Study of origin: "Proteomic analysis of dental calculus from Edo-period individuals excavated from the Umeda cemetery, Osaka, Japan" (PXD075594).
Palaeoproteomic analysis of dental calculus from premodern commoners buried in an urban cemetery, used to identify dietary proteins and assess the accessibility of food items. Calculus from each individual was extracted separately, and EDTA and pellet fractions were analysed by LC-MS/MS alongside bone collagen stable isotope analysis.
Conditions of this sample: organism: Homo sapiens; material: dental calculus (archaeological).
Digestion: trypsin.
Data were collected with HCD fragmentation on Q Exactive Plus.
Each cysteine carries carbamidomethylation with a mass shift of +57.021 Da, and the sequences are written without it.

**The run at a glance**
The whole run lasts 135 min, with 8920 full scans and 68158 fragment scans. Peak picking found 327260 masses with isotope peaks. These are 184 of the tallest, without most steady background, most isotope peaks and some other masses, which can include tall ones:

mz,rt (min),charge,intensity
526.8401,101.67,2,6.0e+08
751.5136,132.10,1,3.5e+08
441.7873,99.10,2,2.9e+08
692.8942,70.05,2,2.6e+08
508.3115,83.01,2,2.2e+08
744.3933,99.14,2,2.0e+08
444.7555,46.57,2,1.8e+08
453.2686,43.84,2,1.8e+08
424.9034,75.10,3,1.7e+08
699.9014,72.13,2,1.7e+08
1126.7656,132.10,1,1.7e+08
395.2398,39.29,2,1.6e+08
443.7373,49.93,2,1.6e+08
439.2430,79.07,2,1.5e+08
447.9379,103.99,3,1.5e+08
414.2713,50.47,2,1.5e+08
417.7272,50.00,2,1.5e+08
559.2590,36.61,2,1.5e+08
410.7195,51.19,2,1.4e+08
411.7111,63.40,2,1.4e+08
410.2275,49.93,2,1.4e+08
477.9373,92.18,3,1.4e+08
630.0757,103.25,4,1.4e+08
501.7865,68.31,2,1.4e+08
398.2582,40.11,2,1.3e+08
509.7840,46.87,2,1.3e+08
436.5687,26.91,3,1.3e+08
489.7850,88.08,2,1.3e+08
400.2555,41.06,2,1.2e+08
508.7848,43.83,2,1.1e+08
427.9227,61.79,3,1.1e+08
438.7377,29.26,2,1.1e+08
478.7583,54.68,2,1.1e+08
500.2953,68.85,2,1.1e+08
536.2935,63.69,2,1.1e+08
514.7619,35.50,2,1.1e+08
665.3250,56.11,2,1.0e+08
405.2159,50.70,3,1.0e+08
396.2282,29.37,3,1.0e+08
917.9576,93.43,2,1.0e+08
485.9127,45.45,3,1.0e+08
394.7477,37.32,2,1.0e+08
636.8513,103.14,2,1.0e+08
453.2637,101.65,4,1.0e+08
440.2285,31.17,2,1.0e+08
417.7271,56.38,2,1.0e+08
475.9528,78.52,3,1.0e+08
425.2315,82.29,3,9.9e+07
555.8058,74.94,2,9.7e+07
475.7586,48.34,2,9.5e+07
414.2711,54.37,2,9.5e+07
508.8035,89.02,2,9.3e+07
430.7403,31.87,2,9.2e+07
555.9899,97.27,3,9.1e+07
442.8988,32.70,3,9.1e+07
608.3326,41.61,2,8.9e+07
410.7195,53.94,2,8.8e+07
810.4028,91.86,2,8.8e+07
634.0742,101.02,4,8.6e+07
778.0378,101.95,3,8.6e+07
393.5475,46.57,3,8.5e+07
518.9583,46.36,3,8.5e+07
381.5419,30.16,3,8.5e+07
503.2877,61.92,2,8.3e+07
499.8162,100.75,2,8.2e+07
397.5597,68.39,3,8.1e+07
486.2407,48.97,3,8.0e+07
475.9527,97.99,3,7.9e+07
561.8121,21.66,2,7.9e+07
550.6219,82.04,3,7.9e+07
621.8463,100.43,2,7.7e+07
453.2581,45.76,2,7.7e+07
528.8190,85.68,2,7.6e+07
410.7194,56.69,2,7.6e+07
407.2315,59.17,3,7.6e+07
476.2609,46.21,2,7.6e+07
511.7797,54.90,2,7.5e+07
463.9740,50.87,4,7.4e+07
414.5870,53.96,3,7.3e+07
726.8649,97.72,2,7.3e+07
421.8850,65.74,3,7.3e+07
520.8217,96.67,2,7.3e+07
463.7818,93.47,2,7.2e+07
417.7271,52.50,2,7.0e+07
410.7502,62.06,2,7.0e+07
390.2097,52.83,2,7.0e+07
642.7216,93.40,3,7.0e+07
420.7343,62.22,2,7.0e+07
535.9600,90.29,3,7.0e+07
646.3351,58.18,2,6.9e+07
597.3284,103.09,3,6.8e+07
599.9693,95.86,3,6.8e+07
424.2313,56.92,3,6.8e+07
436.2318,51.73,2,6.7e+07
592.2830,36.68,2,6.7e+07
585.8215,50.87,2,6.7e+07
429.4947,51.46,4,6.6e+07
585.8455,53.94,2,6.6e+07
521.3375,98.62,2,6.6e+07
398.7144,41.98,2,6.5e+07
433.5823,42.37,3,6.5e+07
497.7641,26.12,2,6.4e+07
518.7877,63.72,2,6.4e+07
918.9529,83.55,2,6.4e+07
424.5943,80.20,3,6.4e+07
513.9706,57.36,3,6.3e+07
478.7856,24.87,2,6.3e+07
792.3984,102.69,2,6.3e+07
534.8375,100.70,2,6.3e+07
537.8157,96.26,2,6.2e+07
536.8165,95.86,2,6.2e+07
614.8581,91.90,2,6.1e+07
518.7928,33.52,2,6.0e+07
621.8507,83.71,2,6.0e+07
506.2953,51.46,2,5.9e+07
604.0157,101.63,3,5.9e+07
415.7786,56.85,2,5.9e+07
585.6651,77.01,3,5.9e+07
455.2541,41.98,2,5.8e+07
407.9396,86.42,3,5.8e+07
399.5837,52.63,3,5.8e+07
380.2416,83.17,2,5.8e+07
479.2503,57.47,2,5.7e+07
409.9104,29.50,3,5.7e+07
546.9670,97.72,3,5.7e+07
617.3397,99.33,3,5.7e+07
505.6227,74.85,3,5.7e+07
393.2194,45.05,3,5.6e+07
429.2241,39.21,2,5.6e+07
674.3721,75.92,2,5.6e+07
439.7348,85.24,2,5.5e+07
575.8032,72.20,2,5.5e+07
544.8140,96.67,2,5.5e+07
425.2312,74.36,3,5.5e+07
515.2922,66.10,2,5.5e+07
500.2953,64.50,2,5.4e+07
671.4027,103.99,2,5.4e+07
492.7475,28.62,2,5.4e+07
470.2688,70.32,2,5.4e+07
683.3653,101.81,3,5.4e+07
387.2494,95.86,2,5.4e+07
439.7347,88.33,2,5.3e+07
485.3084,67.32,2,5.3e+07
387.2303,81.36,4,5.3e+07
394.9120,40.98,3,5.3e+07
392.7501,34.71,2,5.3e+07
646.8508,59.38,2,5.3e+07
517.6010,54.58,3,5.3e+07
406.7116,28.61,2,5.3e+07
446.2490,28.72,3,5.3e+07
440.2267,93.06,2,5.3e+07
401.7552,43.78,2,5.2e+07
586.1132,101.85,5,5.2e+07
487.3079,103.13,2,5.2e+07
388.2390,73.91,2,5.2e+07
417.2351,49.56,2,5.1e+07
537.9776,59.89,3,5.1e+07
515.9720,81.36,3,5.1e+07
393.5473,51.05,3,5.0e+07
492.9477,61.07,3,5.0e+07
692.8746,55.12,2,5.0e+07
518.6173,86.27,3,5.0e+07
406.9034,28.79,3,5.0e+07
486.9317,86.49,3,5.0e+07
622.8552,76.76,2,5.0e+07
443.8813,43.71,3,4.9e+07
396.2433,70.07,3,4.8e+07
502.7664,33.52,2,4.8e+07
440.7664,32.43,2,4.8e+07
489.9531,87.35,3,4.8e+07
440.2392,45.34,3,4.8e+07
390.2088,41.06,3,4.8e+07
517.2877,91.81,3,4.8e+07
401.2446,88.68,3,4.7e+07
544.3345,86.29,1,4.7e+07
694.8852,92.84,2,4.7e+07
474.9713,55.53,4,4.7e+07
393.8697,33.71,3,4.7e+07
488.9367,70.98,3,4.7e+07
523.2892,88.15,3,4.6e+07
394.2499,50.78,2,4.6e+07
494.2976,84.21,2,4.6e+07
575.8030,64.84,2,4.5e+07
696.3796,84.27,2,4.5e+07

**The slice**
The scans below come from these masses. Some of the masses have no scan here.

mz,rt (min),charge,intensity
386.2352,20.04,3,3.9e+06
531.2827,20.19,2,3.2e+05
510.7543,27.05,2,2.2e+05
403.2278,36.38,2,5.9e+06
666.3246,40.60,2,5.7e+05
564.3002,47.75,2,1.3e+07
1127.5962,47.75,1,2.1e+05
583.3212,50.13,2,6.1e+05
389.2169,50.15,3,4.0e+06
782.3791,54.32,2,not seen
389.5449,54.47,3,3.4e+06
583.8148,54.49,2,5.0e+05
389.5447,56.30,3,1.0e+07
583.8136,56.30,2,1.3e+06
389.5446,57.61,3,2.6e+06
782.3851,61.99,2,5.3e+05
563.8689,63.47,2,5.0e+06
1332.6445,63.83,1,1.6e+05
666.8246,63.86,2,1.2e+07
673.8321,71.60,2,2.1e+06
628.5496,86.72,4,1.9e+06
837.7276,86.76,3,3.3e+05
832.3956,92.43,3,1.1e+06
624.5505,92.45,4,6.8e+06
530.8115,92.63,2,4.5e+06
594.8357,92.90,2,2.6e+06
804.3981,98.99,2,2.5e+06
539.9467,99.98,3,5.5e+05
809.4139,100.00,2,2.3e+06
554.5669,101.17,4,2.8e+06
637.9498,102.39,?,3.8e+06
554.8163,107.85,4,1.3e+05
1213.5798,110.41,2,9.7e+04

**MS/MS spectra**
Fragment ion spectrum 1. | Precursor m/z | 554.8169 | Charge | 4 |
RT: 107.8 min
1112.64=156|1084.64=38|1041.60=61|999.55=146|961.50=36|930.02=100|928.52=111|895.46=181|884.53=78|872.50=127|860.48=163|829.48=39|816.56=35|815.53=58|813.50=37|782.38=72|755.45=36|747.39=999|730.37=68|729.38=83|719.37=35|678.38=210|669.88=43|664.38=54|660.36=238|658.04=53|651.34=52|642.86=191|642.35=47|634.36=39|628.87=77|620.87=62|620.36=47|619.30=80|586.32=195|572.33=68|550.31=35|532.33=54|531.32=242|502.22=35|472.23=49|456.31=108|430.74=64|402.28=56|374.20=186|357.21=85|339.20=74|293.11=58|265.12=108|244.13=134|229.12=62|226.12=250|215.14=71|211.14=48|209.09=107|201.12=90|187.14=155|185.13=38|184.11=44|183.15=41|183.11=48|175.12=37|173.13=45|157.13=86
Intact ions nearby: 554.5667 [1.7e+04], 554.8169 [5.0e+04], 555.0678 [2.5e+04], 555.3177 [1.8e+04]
Assignments: 402.28 y3+, 531.32 y4+, 660.36 y5+, 747.39 y6+, 374.20 y6++, 860.48 y7+, 430.74 y7++, 755.45 y13++, 872.50 y15++, 930.02 y16++, 658.04 y17+++, 244.13 b2+, 357.21 b3+, 472.23 b4+, 961.50 b8+, 586.32 b10++, 642.86 b11++, 678.38 b12++, 642.35 y5-H2O+, 729.38 y6-H2O+, 1041.60 y18-H2O++, 226.12 b2-H2O+, 339.20 b3-H2O+, 634.36 b11-NH3++, 550.31 precursor-NH3++++, 157.13 int(LA-CO), 173.13 int(IS-CO), 183.11 int(IS-H2O), 183.15 int(PL-CO), 185.13 int(LA), 201.12 int(IS), 211.14 int(PL), 229.12 int(LD), 502.22 int(SEER)
Proposed peptides:
  DKLDSFVRPLLAISEERVK isolated at M+1 0.99

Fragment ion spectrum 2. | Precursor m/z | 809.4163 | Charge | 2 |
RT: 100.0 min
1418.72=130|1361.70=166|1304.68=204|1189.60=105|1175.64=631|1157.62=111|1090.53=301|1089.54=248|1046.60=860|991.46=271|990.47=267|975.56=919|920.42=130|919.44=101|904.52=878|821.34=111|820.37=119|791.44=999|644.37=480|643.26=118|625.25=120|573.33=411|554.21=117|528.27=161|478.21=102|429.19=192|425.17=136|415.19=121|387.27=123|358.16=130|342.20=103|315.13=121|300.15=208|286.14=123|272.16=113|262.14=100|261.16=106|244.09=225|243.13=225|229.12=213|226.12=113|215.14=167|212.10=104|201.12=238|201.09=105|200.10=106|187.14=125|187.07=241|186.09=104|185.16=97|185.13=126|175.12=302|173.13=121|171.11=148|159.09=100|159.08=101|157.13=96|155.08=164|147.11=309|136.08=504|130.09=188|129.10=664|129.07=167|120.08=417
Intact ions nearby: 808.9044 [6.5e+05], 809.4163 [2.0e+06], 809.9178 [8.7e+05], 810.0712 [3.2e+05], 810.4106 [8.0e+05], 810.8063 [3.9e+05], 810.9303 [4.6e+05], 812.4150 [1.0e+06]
Assignments: 175.12 y1+, 387.27 y3+, 573.33 y5+, 644.37 y6+, 791.44 y7+, 904.52 y8+, 975.56 y9+, 1046.60 y10+, 1175.64 y11+, 1304.68 y12+, 1361.70 y13+, 1418.72 y14+, 129.07 b2+, 200.10 b3+, 643.26 b8+, 1157.62 y11-H2O+, 425.17 b6-H2O+, 157.13 int(AL-CO), 159.08 int(GE-CO), 185.13 int(AL), 186.09 int(GAG), 187.07 int(GE), 201.09 int(EA), 215.14 int(EL-CO), 243.13 int(EL), 244.09 int(GGE), 300.15 int(GEL), 315.13 int(AGGE), 342.20 int(ELV), 120.08 imm F
Proposed peptides:
  AGAGGEEAALFAGELVR 0.95

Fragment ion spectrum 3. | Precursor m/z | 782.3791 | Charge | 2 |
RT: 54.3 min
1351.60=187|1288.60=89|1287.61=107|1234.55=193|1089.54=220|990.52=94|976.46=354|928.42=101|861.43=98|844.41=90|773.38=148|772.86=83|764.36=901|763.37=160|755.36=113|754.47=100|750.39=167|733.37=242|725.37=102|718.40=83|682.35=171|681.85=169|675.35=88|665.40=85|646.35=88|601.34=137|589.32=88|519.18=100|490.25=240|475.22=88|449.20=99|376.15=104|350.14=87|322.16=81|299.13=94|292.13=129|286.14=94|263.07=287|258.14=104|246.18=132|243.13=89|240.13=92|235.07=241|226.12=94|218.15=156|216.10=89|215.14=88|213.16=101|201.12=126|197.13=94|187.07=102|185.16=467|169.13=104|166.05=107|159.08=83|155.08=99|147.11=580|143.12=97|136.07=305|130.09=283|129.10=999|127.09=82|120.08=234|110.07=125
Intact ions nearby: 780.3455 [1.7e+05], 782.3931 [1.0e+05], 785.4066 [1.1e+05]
Assignments: 147.11 y1+, 246.18 y2+, 490.25 y4+, 589.32 y5+, 646.35 y6+, 733.37 y7+, 861.43 y8+, 976.46 y9+, 1089.54 y10+, 1351.60 y12+, 213.16 b2+, 475.22 b4+, 129.10 y1-H2O+, 130.09 y1-NH3+, 1287.61 y12-CH4SO+, 185.16 a2+, 773.38 precursor-H2O++
Proposed peptides:
  LVDM[Oxidation]IDQSGVDEVK 0.99

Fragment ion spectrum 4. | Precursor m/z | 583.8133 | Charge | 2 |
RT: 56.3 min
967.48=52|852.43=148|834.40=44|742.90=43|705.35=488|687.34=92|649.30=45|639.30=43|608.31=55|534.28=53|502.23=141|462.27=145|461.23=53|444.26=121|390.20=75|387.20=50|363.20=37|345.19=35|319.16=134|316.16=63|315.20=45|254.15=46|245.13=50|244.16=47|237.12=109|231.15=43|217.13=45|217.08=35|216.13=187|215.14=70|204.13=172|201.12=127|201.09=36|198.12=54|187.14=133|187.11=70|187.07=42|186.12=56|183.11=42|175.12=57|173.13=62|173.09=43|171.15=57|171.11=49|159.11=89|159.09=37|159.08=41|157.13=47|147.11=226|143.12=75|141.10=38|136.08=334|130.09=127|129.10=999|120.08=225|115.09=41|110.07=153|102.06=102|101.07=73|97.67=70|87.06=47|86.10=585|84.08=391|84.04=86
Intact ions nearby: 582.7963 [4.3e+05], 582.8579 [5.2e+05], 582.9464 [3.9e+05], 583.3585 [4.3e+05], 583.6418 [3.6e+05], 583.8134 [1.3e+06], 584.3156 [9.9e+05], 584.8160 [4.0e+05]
Assignments: 147.11 y1+, 204.13 y2+, 319.16 y3+, 390.20 y4+, 461.23 y5+, 608.31 y6+, 705.35 y7+, 852.43 y8+, 534.28 y10++, 187.11 b2+, 315.20 b3+, 462.27 b4+, 129.10 y1-H2O+, 130.09 y1-NH3+, 186.12 y2-H2O+, 444.26 b4-H2O+, 159.11 a2+, 316.16 int(PFA), 345.19 int(SKF-H2O), 363.20 int(SKF), 387.20 int(PFAA), 502.23 int(PFAAN[Deamidated]), 84.08 imm K-NH3, 120.08 imm F
Proposed peptides:
  VSKFPFAAN[Deamidated]GK 0.99

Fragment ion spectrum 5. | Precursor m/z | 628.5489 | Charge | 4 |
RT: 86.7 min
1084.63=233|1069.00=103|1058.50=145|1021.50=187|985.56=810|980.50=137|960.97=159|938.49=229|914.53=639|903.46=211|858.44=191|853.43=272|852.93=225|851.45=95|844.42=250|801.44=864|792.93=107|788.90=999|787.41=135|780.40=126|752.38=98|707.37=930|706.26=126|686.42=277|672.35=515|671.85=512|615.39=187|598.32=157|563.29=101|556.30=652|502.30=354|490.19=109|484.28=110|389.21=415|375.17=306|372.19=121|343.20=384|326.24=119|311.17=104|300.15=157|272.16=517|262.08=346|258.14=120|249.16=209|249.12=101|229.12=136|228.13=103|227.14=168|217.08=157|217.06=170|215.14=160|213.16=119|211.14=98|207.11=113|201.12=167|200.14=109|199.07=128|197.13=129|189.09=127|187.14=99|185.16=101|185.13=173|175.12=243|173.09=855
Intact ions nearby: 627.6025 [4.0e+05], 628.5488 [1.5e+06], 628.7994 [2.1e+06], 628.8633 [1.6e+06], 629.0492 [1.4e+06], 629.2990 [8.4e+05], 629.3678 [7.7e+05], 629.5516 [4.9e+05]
Assignments: 175.12 y1+, 556.30 y4+, 938.49 y8+, 598.32 y10++, 671.85 y11++, 707.37 y12++, 788.90 y13++, 852.93 y14++, 903.46 y15++, 960.97 y16++, 1069.00 y18++, 262.08 b2+, 375.17 b3+, 490.19 b4+, 780.40 y13-NH3++, 844.42 y14-NH3++, 311.17 b3-CH4SO+, 672.35 y11++ 13C, 853.43 y14++ 13C
Proposed peptides:
  M[Oxidation]NIDTDTQYAFTRPVADHMLR 0.99

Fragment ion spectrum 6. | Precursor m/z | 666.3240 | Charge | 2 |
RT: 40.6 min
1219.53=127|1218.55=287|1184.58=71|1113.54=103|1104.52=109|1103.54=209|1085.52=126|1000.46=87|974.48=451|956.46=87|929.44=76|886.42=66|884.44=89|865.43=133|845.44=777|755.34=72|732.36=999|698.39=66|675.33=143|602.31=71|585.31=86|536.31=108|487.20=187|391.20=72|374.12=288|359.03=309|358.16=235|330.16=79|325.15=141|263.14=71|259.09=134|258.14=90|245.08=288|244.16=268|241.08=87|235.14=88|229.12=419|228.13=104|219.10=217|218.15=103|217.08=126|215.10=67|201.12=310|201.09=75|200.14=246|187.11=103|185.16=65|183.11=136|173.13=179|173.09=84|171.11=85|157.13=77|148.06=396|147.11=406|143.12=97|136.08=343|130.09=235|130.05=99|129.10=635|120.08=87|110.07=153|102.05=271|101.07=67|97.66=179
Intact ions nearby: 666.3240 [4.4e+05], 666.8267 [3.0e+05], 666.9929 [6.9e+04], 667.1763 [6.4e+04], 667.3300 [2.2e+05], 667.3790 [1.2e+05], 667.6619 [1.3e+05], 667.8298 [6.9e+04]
Assignments: 148.06 y1+, 219.10 y2+, 675.33 y7+, 732.36 y8+, 845.44 y9+, 974.48 y10+, 1218.55 y12+, 229.12 b2+, 358.16 b3+, 487.20 b4+, 884.44 b8+, 1113.54 b11+, 1184.58 b12+, 130.05 y1-H2O+, 201.09 y2-H2O+, 956.46 y10-H2O+, 1085.52 y11-H2O+, 201.12 a2+, 330.16 a3+, 143.12 int(LG-CO), 171.11 int(LG), 173.09 int(TA), 217.08 int(DE-CO), 241.08 int(EE-H2O), 245.08 int(DE), 259.09 int(EE), 374.12 int(DEE), 102.05 imm E
Proposed peptides:
  LDEELGARGTAAE 0.99

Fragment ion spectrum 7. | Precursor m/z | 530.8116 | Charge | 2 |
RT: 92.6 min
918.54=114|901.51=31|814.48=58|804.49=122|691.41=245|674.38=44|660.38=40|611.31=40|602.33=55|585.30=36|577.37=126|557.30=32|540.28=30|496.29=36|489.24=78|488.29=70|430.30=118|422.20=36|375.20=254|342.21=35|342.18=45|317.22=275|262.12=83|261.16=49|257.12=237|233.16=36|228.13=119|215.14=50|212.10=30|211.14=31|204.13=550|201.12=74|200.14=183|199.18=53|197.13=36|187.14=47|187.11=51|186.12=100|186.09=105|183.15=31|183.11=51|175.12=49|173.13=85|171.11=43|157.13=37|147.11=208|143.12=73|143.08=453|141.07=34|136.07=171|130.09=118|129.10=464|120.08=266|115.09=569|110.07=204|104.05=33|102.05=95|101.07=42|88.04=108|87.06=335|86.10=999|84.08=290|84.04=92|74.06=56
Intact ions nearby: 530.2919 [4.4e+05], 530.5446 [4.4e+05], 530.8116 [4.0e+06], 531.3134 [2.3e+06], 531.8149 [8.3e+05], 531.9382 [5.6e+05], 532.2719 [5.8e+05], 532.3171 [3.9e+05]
Assignments: 147.11 y1+, 204.13 y2+, 317.22 y3+, 430.30 y4+, 577.37 y5+, 691.41 y6+, 804.49 y7+, 918.54 y8+, 143.08 b2+, 257.12 b3+, 129.10 y1-H2O+, 130.09 y1-NH3+, 186.12 y2-H2O+, 187.11 y2-NH3+, 674.38 y6-NH3+, 901.51 y8-NH3+, 115.09 a2+, 143.12 int(IG-CO), 171.11 int(IG), 186.09 int(AN), 200.14 int(NL-CO), 228.13 int(NL), 233.16 int(FL-CO), 261.16 int(FL), 262.12 int(NF), 342.18 int(NLN), 375.20 int(LNF), 488.29 int(LNFL), 489.24 int(NLNF), 84.08 imm K-NH3, 86.10 imm L/I, 87.06 imm N, 120.08 imm F
Proposed peptides:
  AANLNFLIGK 0.99

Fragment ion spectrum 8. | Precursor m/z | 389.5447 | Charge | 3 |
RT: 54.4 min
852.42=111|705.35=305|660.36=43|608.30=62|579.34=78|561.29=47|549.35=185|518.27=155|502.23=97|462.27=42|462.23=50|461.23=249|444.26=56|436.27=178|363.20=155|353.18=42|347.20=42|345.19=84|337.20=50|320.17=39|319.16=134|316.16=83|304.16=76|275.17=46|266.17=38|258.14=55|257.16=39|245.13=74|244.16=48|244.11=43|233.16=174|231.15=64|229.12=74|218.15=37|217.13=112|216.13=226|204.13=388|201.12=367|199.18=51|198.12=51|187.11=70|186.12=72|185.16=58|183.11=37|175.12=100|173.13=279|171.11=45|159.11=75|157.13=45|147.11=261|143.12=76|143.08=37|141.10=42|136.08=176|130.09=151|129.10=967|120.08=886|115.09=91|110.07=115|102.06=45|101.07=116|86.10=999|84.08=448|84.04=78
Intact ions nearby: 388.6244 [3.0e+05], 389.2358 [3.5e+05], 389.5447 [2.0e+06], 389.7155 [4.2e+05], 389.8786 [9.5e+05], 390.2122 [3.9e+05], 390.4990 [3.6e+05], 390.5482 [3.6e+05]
Same neutral mass as scan 4, at another charge, but 2 min earlier. Shared peaks include scan 4's b4+, y1+, y2+, y3+, y5+, y6+, y7+ and y8+.
Assignments: 147.11 y1+, 204.13 y2+, 319.16 y3+, 461.23 y5+, 608.30 y6+, 705.35 y7+, 353.18 y7++, 852.42 y8+, 187.11 b2+, 462.27 b4+, 129.10 y1-H2O+, 130.09 y1-NH3+, 186.12 y2-H2O+, 444.26 b4-H2O+, 159.11 a2+, 316.16 int(PFA), 345.19 int(SKF-H2O), 363.20 int(SKF), 502.23 int(PFAAN[Deamidated]), 84.08 imm K-NH3, 120.08 imm F
Proposed peptides:
  VSKFPFAAN[Deamidated]GK 0.99

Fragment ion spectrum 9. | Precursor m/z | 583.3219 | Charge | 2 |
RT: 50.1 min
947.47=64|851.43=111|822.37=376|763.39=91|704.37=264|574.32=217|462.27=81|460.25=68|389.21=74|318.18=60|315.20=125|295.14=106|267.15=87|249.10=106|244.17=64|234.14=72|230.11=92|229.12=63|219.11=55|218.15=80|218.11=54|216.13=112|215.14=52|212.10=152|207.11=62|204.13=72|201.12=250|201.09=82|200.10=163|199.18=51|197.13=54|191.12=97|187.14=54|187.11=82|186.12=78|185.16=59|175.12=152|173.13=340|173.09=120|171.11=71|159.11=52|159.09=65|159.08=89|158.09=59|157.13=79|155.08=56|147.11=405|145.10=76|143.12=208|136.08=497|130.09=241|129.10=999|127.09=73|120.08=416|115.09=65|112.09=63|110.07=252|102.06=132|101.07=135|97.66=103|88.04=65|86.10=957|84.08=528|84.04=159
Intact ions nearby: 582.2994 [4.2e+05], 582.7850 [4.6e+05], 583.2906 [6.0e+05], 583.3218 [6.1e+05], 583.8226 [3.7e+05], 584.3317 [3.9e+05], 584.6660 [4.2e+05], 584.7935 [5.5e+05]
Relative to scan 4, the neutral mass is about 0.98 Da lighter. Recurring here: that scan's b2+, b3+, b4+, y1+ and y2+. Moved by the same mass: scan 4's y3+ to 318.18, y4+ to 389.21, y5+ to 460.25, y7+ to 704.37, y8+ to 851.43.
Assignments: 147.11 y1+, 204.13 y2+, 318.18 y3+, 389.21 y4+, 460.25 y5+, 704.37 y7+, 851.43 y8+, 187.11 b2+, 315.20 b3+, 462.27 b4+, 129.10 y1-H2O+, 130.09 y1-NH3+, 186.12 y2-H2O+, 159.11 a2+, 574.32 precursor-H2O++, 84.08 imm K-NH3, 120.08 imm F
Proposed peptides:
  VSKFPFAANGK 0.99

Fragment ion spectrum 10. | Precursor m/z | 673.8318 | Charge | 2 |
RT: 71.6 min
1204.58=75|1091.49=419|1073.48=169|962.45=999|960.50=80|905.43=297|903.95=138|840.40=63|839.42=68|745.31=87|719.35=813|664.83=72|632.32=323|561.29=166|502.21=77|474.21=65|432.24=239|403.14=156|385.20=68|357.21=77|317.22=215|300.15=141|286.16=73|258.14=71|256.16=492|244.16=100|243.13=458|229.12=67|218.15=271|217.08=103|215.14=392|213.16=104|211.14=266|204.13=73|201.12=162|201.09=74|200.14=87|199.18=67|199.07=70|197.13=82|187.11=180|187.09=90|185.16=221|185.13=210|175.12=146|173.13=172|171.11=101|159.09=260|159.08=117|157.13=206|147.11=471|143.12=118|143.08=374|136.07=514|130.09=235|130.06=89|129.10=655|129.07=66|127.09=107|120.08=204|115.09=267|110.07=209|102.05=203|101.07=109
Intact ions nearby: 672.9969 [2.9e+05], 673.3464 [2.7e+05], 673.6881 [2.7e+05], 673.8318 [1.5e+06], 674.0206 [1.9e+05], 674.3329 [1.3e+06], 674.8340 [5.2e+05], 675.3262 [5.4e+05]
Assignments: 147.11 y1+, 218.15 y2+, 317.22 y3+, 432.24 y4+, 632.32 y6+, 719.35 y7+, 905.43 y8+, 962.45 y9+, 1091.49 y10+, 1204.58 y11+, 143.08 b2+, 256.16 b3+, 385.20 b4+, 129.10 y1-H2O+, 130.09 y1-NH3+, 200.14 y2-H2O+, 201.12 y2-NH3+, 1073.48 y10-H2O+, 115.09 a2+, 357.21 a4+, 664.83 precursor-H2O++, 143.12 int(VA-CO), 157.13 int(AL-CO), 171.11 int(VA), 185.13 int(AL), 201.09 int(GE[Methyl]), 215.14 int(LE-CO), 243.13 int(LE), 300.15 int(LEG), 403.14 int(SGE[Methyl]D), 102.05 imm E, 159.09 imm W
Proposed peptides:
  AALEGWSGE[Methyl]DVAK 0.75
  AALEGWSGED[Methyl]VAK 0.05

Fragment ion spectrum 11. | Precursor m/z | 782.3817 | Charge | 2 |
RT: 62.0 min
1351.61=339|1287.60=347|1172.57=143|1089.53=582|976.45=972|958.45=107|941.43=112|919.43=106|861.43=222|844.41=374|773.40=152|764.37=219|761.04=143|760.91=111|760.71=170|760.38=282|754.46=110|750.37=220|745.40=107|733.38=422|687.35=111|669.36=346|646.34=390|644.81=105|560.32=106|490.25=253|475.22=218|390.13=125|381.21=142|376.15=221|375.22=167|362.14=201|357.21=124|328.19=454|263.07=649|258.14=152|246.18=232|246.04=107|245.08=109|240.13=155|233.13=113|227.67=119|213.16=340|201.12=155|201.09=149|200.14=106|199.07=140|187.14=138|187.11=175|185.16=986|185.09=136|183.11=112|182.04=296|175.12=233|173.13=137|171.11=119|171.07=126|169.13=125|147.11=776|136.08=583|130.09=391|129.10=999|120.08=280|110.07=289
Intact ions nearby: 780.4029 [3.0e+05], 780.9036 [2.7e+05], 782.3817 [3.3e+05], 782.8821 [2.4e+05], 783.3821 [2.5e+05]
Same precursor as scan 3, but 8 min later. Recurring here: that scan's y2+, y4+, y6+, y7+, y8+, y9+, y10+ and y12+.
Assignments: 147.11 y1+, 246.18 y2+, 375.22 y3+, 490.25 y4+, 646.34 y6+, 733.38 y7+, 861.43 y8+, 976.45 y9+, 1089.53 y10+, 1351.61 y12+, 213.16 b2+, 328.19 b3+, 475.22 b4+, 129.10 y1-H2O+, 130.09 y1-NH3+, 357.21 y3-H2O+, 844.41 y8-NH3+, 958.45 y9-H2O+, 1287.60 y12-CH4SO+, 185.16 a2+, 245.08 int(DE), 263.07 int(DM[Oxidation]), 362.14 int(VDM[Oxidation]), 376.15 int(DM[Oxidation]I)
Proposed peptides:
  LVDM[Oxidation]IDQSGVDEVK 0.99

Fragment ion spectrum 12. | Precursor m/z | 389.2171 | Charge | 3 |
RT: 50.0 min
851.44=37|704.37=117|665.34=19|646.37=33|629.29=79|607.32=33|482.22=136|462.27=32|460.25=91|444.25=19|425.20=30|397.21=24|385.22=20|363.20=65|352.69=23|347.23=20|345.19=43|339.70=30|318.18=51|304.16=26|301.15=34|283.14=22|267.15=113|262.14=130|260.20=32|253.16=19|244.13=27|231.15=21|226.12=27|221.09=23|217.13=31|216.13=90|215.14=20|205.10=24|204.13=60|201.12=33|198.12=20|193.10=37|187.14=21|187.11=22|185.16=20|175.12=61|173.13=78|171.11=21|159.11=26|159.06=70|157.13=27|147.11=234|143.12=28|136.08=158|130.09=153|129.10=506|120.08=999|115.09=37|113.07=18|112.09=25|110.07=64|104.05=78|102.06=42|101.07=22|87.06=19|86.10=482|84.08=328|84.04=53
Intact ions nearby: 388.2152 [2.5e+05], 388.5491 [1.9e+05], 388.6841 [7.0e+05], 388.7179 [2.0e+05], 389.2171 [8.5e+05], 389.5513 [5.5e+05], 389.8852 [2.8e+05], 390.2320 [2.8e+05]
Same neutral mass as scan 9, at another charge and at about the same time. Shared peaks include scan 9's b2+, b4+, y1+, y2+, y3+, y5+, y7+ and y8+.
Assignments: 147.11 y1+, 204.13 y2+, 318.18 y3+, 460.25 y5+, 607.32 y6+, 304.16 y6++, 704.37 y7+, 352.69 y7++, 851.44 y8+, 187.11 b2+, 462.27 b4+, 129.10 y1-H2O+, 130.09 y1-NH3+, 301.15 y3-NH3+, 159.11 a2+, 345.19 int(SKF-H2O), 363.20 int(SKF), 84.08 imm K-NH3, 87.06 imm N, 120.08 imm F
Proposed peptides:
  VSKFPFAANGK 0.99

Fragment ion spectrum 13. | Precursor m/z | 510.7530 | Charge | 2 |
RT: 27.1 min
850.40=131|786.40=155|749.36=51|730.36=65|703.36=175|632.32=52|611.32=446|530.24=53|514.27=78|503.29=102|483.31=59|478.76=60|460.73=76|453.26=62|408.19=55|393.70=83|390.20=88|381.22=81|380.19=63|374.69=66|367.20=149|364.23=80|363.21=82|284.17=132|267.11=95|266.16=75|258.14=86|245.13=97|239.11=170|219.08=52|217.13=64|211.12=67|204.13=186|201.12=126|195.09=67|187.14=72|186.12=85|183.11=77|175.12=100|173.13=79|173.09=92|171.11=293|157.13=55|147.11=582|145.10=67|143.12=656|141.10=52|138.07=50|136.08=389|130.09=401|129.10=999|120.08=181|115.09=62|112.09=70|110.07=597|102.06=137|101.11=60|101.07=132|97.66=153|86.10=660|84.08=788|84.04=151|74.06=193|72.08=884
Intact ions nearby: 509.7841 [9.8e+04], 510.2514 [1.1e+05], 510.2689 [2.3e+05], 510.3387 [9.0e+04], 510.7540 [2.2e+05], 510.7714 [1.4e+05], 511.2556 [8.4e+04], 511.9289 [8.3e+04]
Assignments: 147.11 y1+, 390.20 y4+, 503.29 y5+, 632.32 y6+, 703.36 y7+, 850.40 y8+, 171.11 b2+, 129.10 y1-H2O+, 130.09 y1-NH3+, 258.14 y2-H2O+, 786.40 y8-CH4SO+, 143.12 a2+, 478.76 precursor-CH4SO++, 72.08 imm V, 84.04 imm E-H2O, 84.08 imm K-NH3, 86.10 imm L/I, 101.11 imm K, 102.06 imm E
Proposed peptides:
  AVM[Oxidation]AELGGEK 0.85

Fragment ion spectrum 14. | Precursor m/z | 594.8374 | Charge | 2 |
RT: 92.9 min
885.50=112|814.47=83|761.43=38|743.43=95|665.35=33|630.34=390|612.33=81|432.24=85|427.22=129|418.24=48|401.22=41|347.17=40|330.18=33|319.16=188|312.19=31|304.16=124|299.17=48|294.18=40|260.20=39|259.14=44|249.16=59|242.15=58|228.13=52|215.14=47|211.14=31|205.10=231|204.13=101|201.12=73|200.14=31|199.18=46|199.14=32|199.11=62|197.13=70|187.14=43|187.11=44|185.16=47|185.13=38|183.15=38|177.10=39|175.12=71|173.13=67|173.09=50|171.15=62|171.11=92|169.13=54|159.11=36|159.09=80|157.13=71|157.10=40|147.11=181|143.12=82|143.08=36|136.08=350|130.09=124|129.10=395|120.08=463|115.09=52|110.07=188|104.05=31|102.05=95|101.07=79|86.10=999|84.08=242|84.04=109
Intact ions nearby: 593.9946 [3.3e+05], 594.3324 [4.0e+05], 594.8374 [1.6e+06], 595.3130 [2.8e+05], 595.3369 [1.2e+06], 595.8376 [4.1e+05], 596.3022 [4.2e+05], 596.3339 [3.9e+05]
Assignments: 147.11 y1+, 204.13 y2+, 319.16 y3+, 432.24 y4+, 630.34 y6+, 743.43 y7+, 814.47 y8+, 885.50 y9+, 205.10 b2+, 304.16 b3+, 129.10 y1-H2O+, 130.09 y1-NH3+, 187.11 y2-NH3+, 612.33 y6-H2O+, 177.10 a2+, 115.09 int(AA-CO), 143.08 int(AA), 143.12 int(VA-CO), 157.10 int(GV), 157.13 int(AL-CO), 171.11 int(VA), 183.15 int(LP-CO), 185.13 int(AL), 187.14 int(TI-CO), 197.13 int(TI-H2O), 199.11 int(PT), 211.14 int(LP), 215.14 int(TI), 228.13 int(GVA), 242.15 int(VAA), 294.18 int(LPT-H2O), 299.17 int(GVAA), 312.19 int(LPT), 427.22 int(PTID), 84.08 imm K-NH3, 86.10 imm L/I, 120.08 imm F
Proposed peptides:
  FGVAALPTIDGK 0.99

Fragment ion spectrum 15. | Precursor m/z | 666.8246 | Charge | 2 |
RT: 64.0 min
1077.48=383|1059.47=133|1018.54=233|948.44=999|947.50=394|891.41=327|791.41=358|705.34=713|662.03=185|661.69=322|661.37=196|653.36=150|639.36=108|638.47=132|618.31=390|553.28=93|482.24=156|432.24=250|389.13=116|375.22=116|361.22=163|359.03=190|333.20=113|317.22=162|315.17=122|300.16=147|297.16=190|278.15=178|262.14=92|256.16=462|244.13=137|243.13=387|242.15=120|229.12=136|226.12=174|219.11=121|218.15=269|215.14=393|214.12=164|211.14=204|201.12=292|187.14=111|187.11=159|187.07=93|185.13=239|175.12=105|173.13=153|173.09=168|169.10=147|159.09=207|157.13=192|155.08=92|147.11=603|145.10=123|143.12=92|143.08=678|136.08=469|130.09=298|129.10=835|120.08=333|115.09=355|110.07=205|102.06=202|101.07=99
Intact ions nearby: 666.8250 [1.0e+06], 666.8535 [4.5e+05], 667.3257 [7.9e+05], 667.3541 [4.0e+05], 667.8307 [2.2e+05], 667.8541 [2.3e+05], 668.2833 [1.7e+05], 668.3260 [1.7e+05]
Assignments: 147.11 y1+, 218.15 y2+, 317.22 y3+, 432.24 y4+, 618.31 y6+, 705.34 y7+, 891.41 y8+, 948.44 y9+, 1077.48 y10+, 143.08 b2+, 256.16 b3+, 129.10 y1-H2O+, 130.09 y1-NH3+, 201.12 y2-NH3+, 1059.47 y10-H2O+, 115.09 a2+, 157.13 int(AL-CO), 185.13 int(AL), 187.07 int(EG), 215.14 int(LE-CO), 243.13 int(LE), 300.16 int(LEG), 389.13 int(SGED), 102.06 imm E, 159.09 imm W
Proposed peptides:
  AALEGWSGEDVAK 0.99

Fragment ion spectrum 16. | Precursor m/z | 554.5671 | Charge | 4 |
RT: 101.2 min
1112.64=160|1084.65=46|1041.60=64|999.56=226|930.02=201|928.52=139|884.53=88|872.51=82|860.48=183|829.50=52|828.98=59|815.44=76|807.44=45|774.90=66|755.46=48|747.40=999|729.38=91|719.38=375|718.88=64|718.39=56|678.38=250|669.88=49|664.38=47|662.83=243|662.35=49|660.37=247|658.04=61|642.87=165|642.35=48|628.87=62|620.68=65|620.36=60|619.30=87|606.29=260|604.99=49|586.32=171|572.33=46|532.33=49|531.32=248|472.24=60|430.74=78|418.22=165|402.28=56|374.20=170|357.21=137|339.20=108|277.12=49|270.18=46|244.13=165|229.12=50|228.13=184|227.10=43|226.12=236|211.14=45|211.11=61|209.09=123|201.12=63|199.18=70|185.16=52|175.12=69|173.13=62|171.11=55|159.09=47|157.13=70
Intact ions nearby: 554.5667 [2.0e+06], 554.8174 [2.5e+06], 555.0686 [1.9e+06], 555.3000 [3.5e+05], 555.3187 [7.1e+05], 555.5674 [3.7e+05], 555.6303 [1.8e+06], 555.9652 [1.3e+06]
Assignments: 402.28 y3+, 531.32 y4+, 660.37 y5+, 747.40 y6+, 374.20 y6++, 860.48 y7+, 430.74 y7++, 755.46 y13++, 828.98 y14++, 872.51 y15++, 930.02 y16++, 658.04 y17+++, 244.13 b2+, 357.21 b3+, 472.24 b4+, 586.32 b10++, 642.87 b11++, 678.38 b12++, 642.35 y5-H2O+, 729.38 y6-H2O+, 1041.60 y18-H2O++, 226.12 b2-H2O+, 227.10 b2-NH3+, 339.20 b3-H2O+, 669.88 b12-NH3++, 173.13 int(IS-CO), 201.12 int(IS), 211.14 int(PL), 229.12 int(LD)
Proposed peptides:
  DKLDSFVRPLLAISEERVK 0.99

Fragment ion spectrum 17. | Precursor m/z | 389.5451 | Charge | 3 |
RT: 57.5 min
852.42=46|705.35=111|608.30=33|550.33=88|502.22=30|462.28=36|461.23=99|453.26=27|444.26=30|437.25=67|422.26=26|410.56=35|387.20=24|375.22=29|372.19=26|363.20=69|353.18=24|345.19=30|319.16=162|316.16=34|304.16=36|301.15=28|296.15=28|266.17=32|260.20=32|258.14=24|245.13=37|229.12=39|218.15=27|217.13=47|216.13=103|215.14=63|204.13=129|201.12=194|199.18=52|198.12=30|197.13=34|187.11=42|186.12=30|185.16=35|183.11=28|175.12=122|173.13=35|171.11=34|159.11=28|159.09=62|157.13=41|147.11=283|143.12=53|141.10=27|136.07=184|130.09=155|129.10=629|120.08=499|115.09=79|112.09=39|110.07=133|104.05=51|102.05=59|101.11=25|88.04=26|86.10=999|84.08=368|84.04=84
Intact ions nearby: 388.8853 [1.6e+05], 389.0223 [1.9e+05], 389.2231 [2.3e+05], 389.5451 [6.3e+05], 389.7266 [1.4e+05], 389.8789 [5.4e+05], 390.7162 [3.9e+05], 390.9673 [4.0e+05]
Same precursor as scan 8, but 3 min later. The peaks in common include scan 8's y1+, y2+, y3+, y5+, y6+, y7+, y7++ and y8+.
Assignments: 147.11 y1+, 204.13 y2+, 319.16 y3+, 461.23 y5+, 608.30 y6+, 705.35 y7+, 353.18 y7++, 852.42 y8+, 187.11 b2+, 129.10 y1-H2O+, 130.09 y1-NH3+, 186.12 y2-H2O+, 301.15 y3-H2O+, 372.19 y4-H2O+, 444.26 b4-H2O+, 345.19 b6-NH3++, 159.11 a2+, 316.16 int(PFA), 363.20 int(SKF), 387.20 int(PFAA), 502.22 int(PFAAN[Deamidated]), 84.08 imm K-NH3, 101.11 imm K, 120.08 imm F
Proposed peptides:
  VSKFPFAAN[Deamidated]GK 0.99

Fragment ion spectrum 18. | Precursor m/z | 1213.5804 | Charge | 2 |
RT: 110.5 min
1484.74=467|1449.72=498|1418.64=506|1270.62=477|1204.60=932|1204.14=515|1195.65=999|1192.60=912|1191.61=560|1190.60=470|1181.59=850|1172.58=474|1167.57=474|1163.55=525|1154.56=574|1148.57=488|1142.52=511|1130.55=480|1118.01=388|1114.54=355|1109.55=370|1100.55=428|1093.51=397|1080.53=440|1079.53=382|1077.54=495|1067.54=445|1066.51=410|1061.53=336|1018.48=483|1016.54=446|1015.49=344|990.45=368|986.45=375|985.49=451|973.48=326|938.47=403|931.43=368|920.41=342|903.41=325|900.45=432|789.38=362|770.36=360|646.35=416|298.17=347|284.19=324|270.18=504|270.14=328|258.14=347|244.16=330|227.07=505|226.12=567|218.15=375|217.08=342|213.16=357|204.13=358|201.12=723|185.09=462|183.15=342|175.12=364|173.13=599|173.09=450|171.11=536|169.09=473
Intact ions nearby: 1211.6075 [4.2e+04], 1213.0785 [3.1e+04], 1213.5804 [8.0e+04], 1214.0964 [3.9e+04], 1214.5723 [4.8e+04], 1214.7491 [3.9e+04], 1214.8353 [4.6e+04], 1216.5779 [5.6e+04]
Assignments: none
Proposed peptides: none found

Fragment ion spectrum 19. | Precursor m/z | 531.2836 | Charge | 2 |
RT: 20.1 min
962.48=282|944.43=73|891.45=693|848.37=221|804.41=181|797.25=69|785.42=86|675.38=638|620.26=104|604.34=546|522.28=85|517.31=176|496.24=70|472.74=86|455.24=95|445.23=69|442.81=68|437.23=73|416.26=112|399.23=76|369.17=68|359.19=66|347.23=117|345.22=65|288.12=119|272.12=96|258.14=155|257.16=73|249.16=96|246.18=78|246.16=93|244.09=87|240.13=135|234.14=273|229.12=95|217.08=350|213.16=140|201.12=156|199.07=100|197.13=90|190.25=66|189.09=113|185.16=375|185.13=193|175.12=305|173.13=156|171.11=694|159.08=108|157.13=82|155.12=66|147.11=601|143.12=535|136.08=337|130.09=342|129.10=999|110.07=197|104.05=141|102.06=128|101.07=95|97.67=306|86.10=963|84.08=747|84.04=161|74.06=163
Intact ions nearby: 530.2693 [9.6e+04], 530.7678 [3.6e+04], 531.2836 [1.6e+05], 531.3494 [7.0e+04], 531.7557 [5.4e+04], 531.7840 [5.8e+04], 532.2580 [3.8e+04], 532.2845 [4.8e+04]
Assignments: 175.12 y1+, 246.16 y2+, 345.22 y3+, 416.26 y4+, 517.31 y5+, 604.34 y6+, 675.38 y7+, 804.41 y8+, 891.45 y9+, 962.48 y10+, 171.11 b2+, 258.14 b3+, 399.23 y4-NH3+, 437.23 y9-H2O++, 472.74 y10-H2O++, 240.13 b3-H2O+, 369.17 b4-H2O+, 143.12 a2+, 522.28 precursor-H2O++, 288.12 int(ASE), 74.06 imm T, 84.04 imm E-H2O, 102.06 imm E
Proposed peptides:
  VASEASTAVAR 0.99

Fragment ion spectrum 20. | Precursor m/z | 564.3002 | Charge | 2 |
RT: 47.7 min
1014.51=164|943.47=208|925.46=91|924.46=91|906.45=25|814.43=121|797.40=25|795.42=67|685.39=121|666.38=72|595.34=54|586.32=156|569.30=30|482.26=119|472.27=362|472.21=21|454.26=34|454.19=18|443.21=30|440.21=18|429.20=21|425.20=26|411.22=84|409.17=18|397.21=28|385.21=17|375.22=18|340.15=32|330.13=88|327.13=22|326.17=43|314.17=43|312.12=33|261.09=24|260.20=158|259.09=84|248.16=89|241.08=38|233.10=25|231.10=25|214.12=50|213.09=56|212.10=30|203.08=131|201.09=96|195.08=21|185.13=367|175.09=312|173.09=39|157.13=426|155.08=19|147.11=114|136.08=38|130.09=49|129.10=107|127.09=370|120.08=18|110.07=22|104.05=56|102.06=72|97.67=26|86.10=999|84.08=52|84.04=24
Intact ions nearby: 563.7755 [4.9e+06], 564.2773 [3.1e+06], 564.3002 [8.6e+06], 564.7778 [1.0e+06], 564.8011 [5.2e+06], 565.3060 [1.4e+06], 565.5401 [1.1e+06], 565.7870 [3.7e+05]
Assignments: 147.11 y1+, 260.20 y2+, 375.22 y3+, 472.27 y4+, 586.32 y5+, 685.39 y6+, 814.43 y7+, 943.47 y8+, 1014.51 y9+, 185.13 b2+, 314.17 b3+, 443.21 b4+, 129.10 y1-H2O+, 130.09 y1-NH3+, 454.26 y4-H2O+, 797.40 y7-NH3+, 925.46 y8-H2O+, 425.20 b4-H2O+, 157.13 a2+, 173.09 int(AE-CO), 201.09 int(AE), 212.10 int(NP), 213.09 int(PD), 214.12 int(VN), 231.10 int(EE-CO), 241.08 int(EE-H2O), 259.09 int(EE), 312.12 int(AEE-H2O), 326.17 int(PDL), 327.13 int(NPD), 330.13 int(AEE), 429.20 int(AEEV), 440.21 int(EVNP), 84.04 imm E-H2O, 84.08 imm K-NH3, 86.10 imm L/I, 102.06 imm E
Proposed peptides:
  IAEEVNPDLK 0.99

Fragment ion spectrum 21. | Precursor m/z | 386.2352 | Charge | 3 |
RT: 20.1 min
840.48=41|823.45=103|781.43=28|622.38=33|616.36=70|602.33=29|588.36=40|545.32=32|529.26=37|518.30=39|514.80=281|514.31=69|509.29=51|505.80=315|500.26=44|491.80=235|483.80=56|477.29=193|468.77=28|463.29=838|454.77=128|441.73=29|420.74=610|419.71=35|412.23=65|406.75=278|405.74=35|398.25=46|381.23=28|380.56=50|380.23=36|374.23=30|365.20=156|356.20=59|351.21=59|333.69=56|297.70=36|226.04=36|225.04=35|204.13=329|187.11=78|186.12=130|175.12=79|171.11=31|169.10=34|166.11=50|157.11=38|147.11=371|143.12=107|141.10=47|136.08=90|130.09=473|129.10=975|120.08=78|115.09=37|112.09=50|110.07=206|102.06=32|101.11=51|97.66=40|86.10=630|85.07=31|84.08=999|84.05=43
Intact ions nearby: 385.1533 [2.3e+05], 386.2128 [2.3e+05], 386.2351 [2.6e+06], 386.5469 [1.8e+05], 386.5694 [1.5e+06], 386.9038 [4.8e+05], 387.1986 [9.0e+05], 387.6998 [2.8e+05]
Assignments: 147.11 y1+, 204.13 y2+, 518.30 y6+, 840.48 b9+, 420.74 b9++, 477.29 b10++, 505.80 b11++, 129.10 y1-H2O+, 130.09 y1-NH3+, 186.12 y2-H2O+, 187.11 y2-NH3+, 491.80 y11-H2O++, 120.08 b2-NH3++, 509.29 b5-NH3+, 622.38 b6-NH3+, 823.45 b9-NH3+, 412.23 b9-NH3++, 468.77 b10-NH3++, 380.23 precursor-H2O+++, 380.56 precursor-NH3+++, 143.12 int(GI-CO), 171.11 int(GI), 84.08 imm K-NH3, 86.10 imm L/I, 101.11 imm K, 112.09 imm R-NH3
Proposed peptides:
  RVGRGIGSGLGK 0.90

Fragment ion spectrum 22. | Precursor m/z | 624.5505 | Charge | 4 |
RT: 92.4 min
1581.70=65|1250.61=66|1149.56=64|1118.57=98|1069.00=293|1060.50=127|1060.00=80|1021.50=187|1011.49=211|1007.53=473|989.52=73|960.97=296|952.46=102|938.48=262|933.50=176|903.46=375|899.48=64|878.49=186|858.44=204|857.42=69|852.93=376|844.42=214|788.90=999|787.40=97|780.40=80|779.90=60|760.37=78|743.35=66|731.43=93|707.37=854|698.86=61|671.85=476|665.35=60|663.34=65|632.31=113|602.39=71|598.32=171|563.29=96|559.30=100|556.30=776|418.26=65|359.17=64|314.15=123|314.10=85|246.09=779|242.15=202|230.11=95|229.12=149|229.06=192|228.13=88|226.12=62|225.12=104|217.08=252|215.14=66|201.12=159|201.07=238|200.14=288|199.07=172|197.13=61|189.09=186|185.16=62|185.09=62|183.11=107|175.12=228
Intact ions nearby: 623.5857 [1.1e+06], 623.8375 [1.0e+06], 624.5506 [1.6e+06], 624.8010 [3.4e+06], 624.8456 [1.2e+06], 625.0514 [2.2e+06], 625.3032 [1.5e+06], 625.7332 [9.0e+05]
Compared with scan 5, this peptide measures about 15.99 Da lighter. Recurring here: that scan's y10++, y11++, y12++, y13++, y14++, y15++, y16++ and y18++. Moved by the same mass: that scan's b2+ to 246.09, b3+ to 359.17.
Assignments: 175.12 y1+, 556.30 y4+, 938.48 y8+, 598.32 y10++, 671.85 y11++, 707.37 y12++, 788.90 y13++, 852.93 y14++, 903.46 y15++, 960.97 y16++, 1011.49 y17++, 1069.00 y18++, 246.09 b2+, 359.17 b3+, 663.34 y11-NH3++, 698.86 y12-NH3++, 779.90 y13-H2O++, 780.40 y13-NH3++, 844.42 y14-NH3++, 952.46 y16-NH3++, 1060.00 y18-H2O++, 1060.50 y18-NH3++, 229.06 b2-NH3+, 189.09 int(DT-CO), 197.13 int(PV), 199.07 int(DT-H2O), 200.14 int(NI-CO), 201.12 int(ID-CO), 217.08 int(DT), 228.13 int(NI), 229.12 int(ID), 230.11 int(TQ)
Proposed peptides:
  MNIDTDTQYAFTRPVADHMLR 0.99

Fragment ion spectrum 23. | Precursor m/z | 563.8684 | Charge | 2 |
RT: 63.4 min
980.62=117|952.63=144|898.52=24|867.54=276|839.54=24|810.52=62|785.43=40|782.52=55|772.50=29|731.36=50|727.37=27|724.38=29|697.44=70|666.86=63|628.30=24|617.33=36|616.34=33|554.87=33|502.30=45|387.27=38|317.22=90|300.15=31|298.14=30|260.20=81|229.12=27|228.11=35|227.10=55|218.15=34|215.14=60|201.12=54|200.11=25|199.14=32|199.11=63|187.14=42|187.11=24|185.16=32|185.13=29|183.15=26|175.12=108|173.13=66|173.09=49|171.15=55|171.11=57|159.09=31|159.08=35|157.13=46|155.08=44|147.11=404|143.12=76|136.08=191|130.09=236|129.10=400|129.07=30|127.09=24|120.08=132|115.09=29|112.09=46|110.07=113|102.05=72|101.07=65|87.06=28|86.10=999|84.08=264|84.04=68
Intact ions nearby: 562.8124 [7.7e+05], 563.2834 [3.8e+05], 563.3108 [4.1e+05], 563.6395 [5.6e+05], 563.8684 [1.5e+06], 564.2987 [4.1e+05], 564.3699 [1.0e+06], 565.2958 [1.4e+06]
Assignments: 147.11 y1+, 260.20 y2+, 317.22 y3+, 199.14 b2+, 697.44 b7+, 810.52 b8+, 867.54 b9+, 980.62 b10+, 129.10 y1-H2O+, 130.09 y1-NH3+, 171.15 a2+, 782.52 a8+, 839.54 a9+, 952.63 a10+, 143.12 int(GL-CO), 157.13 int(AI-CO), 159.08 int(TG), 171.11 int(GL), 185.13 int(AI), 187.14 int(IT-CO), 215.14 int(IT), 84.08 imm K-NH3, 86.10 imm L/I, 112.09 imm R-NH3
Proposed peptides:
  VVRAITGLGLK 0.99

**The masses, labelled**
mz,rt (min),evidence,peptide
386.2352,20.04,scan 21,RVGRGIGSGLGK
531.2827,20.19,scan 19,VASEASTAVAR
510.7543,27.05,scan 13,AVM[Oxidation]AELGGEK
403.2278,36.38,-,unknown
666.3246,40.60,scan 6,LDEELGARGTAAE
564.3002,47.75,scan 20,IAEEVNPDLK
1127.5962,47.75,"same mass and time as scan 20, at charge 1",IAEEVNPDLK
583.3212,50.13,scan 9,VSKFPFAANGK
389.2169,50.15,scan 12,VSKFPFAANGK
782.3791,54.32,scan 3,LVDM[Oxidation]IDQSGVDEVK
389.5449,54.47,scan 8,VSKFPFAAN[Deamidated]GK
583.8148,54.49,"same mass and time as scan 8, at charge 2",VSKFPFAAN[Deamidated]GK
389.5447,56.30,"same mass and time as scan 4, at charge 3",VSKFPFAAN[Deamidated]GK
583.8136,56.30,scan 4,VSKFPFAAN[Deamidated]GK
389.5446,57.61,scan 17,VSKFPFAAN[Deamidated]GK
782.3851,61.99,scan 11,LVDM[Oxidation]IDQSGVDEVK
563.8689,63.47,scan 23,VVRAITGLGLK
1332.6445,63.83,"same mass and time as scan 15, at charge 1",AALEGWSGEDVAK
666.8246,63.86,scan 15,AALEGWSGEDVAK
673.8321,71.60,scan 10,AALEGWSGE[Methyl]DVAK (site uncertain)
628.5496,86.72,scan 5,M[Oxidation]NIDTDTQYAFTRPVADHMLR
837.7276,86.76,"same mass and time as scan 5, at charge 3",M[Oxidation]NIDTDTQYAFTRPVADHMLR
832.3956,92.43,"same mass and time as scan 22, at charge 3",MNIDTDTQYAFTRPVADHMLR
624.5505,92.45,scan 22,MNIDTDTQYAFTRPVADHMLR
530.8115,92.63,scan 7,AANLNFLIGK
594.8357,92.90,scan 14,FGVAALPTIDGK
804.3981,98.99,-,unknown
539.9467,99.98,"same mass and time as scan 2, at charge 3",AGAGGEEAALFAGELVR
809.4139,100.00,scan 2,AGAGGEEAALFAGELVR
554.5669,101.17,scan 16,DKLDSFVRPLLAISEERVK
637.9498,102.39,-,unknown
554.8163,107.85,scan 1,DKLDSFVRPLLAISEERVK isolated at M+1
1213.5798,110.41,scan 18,unknown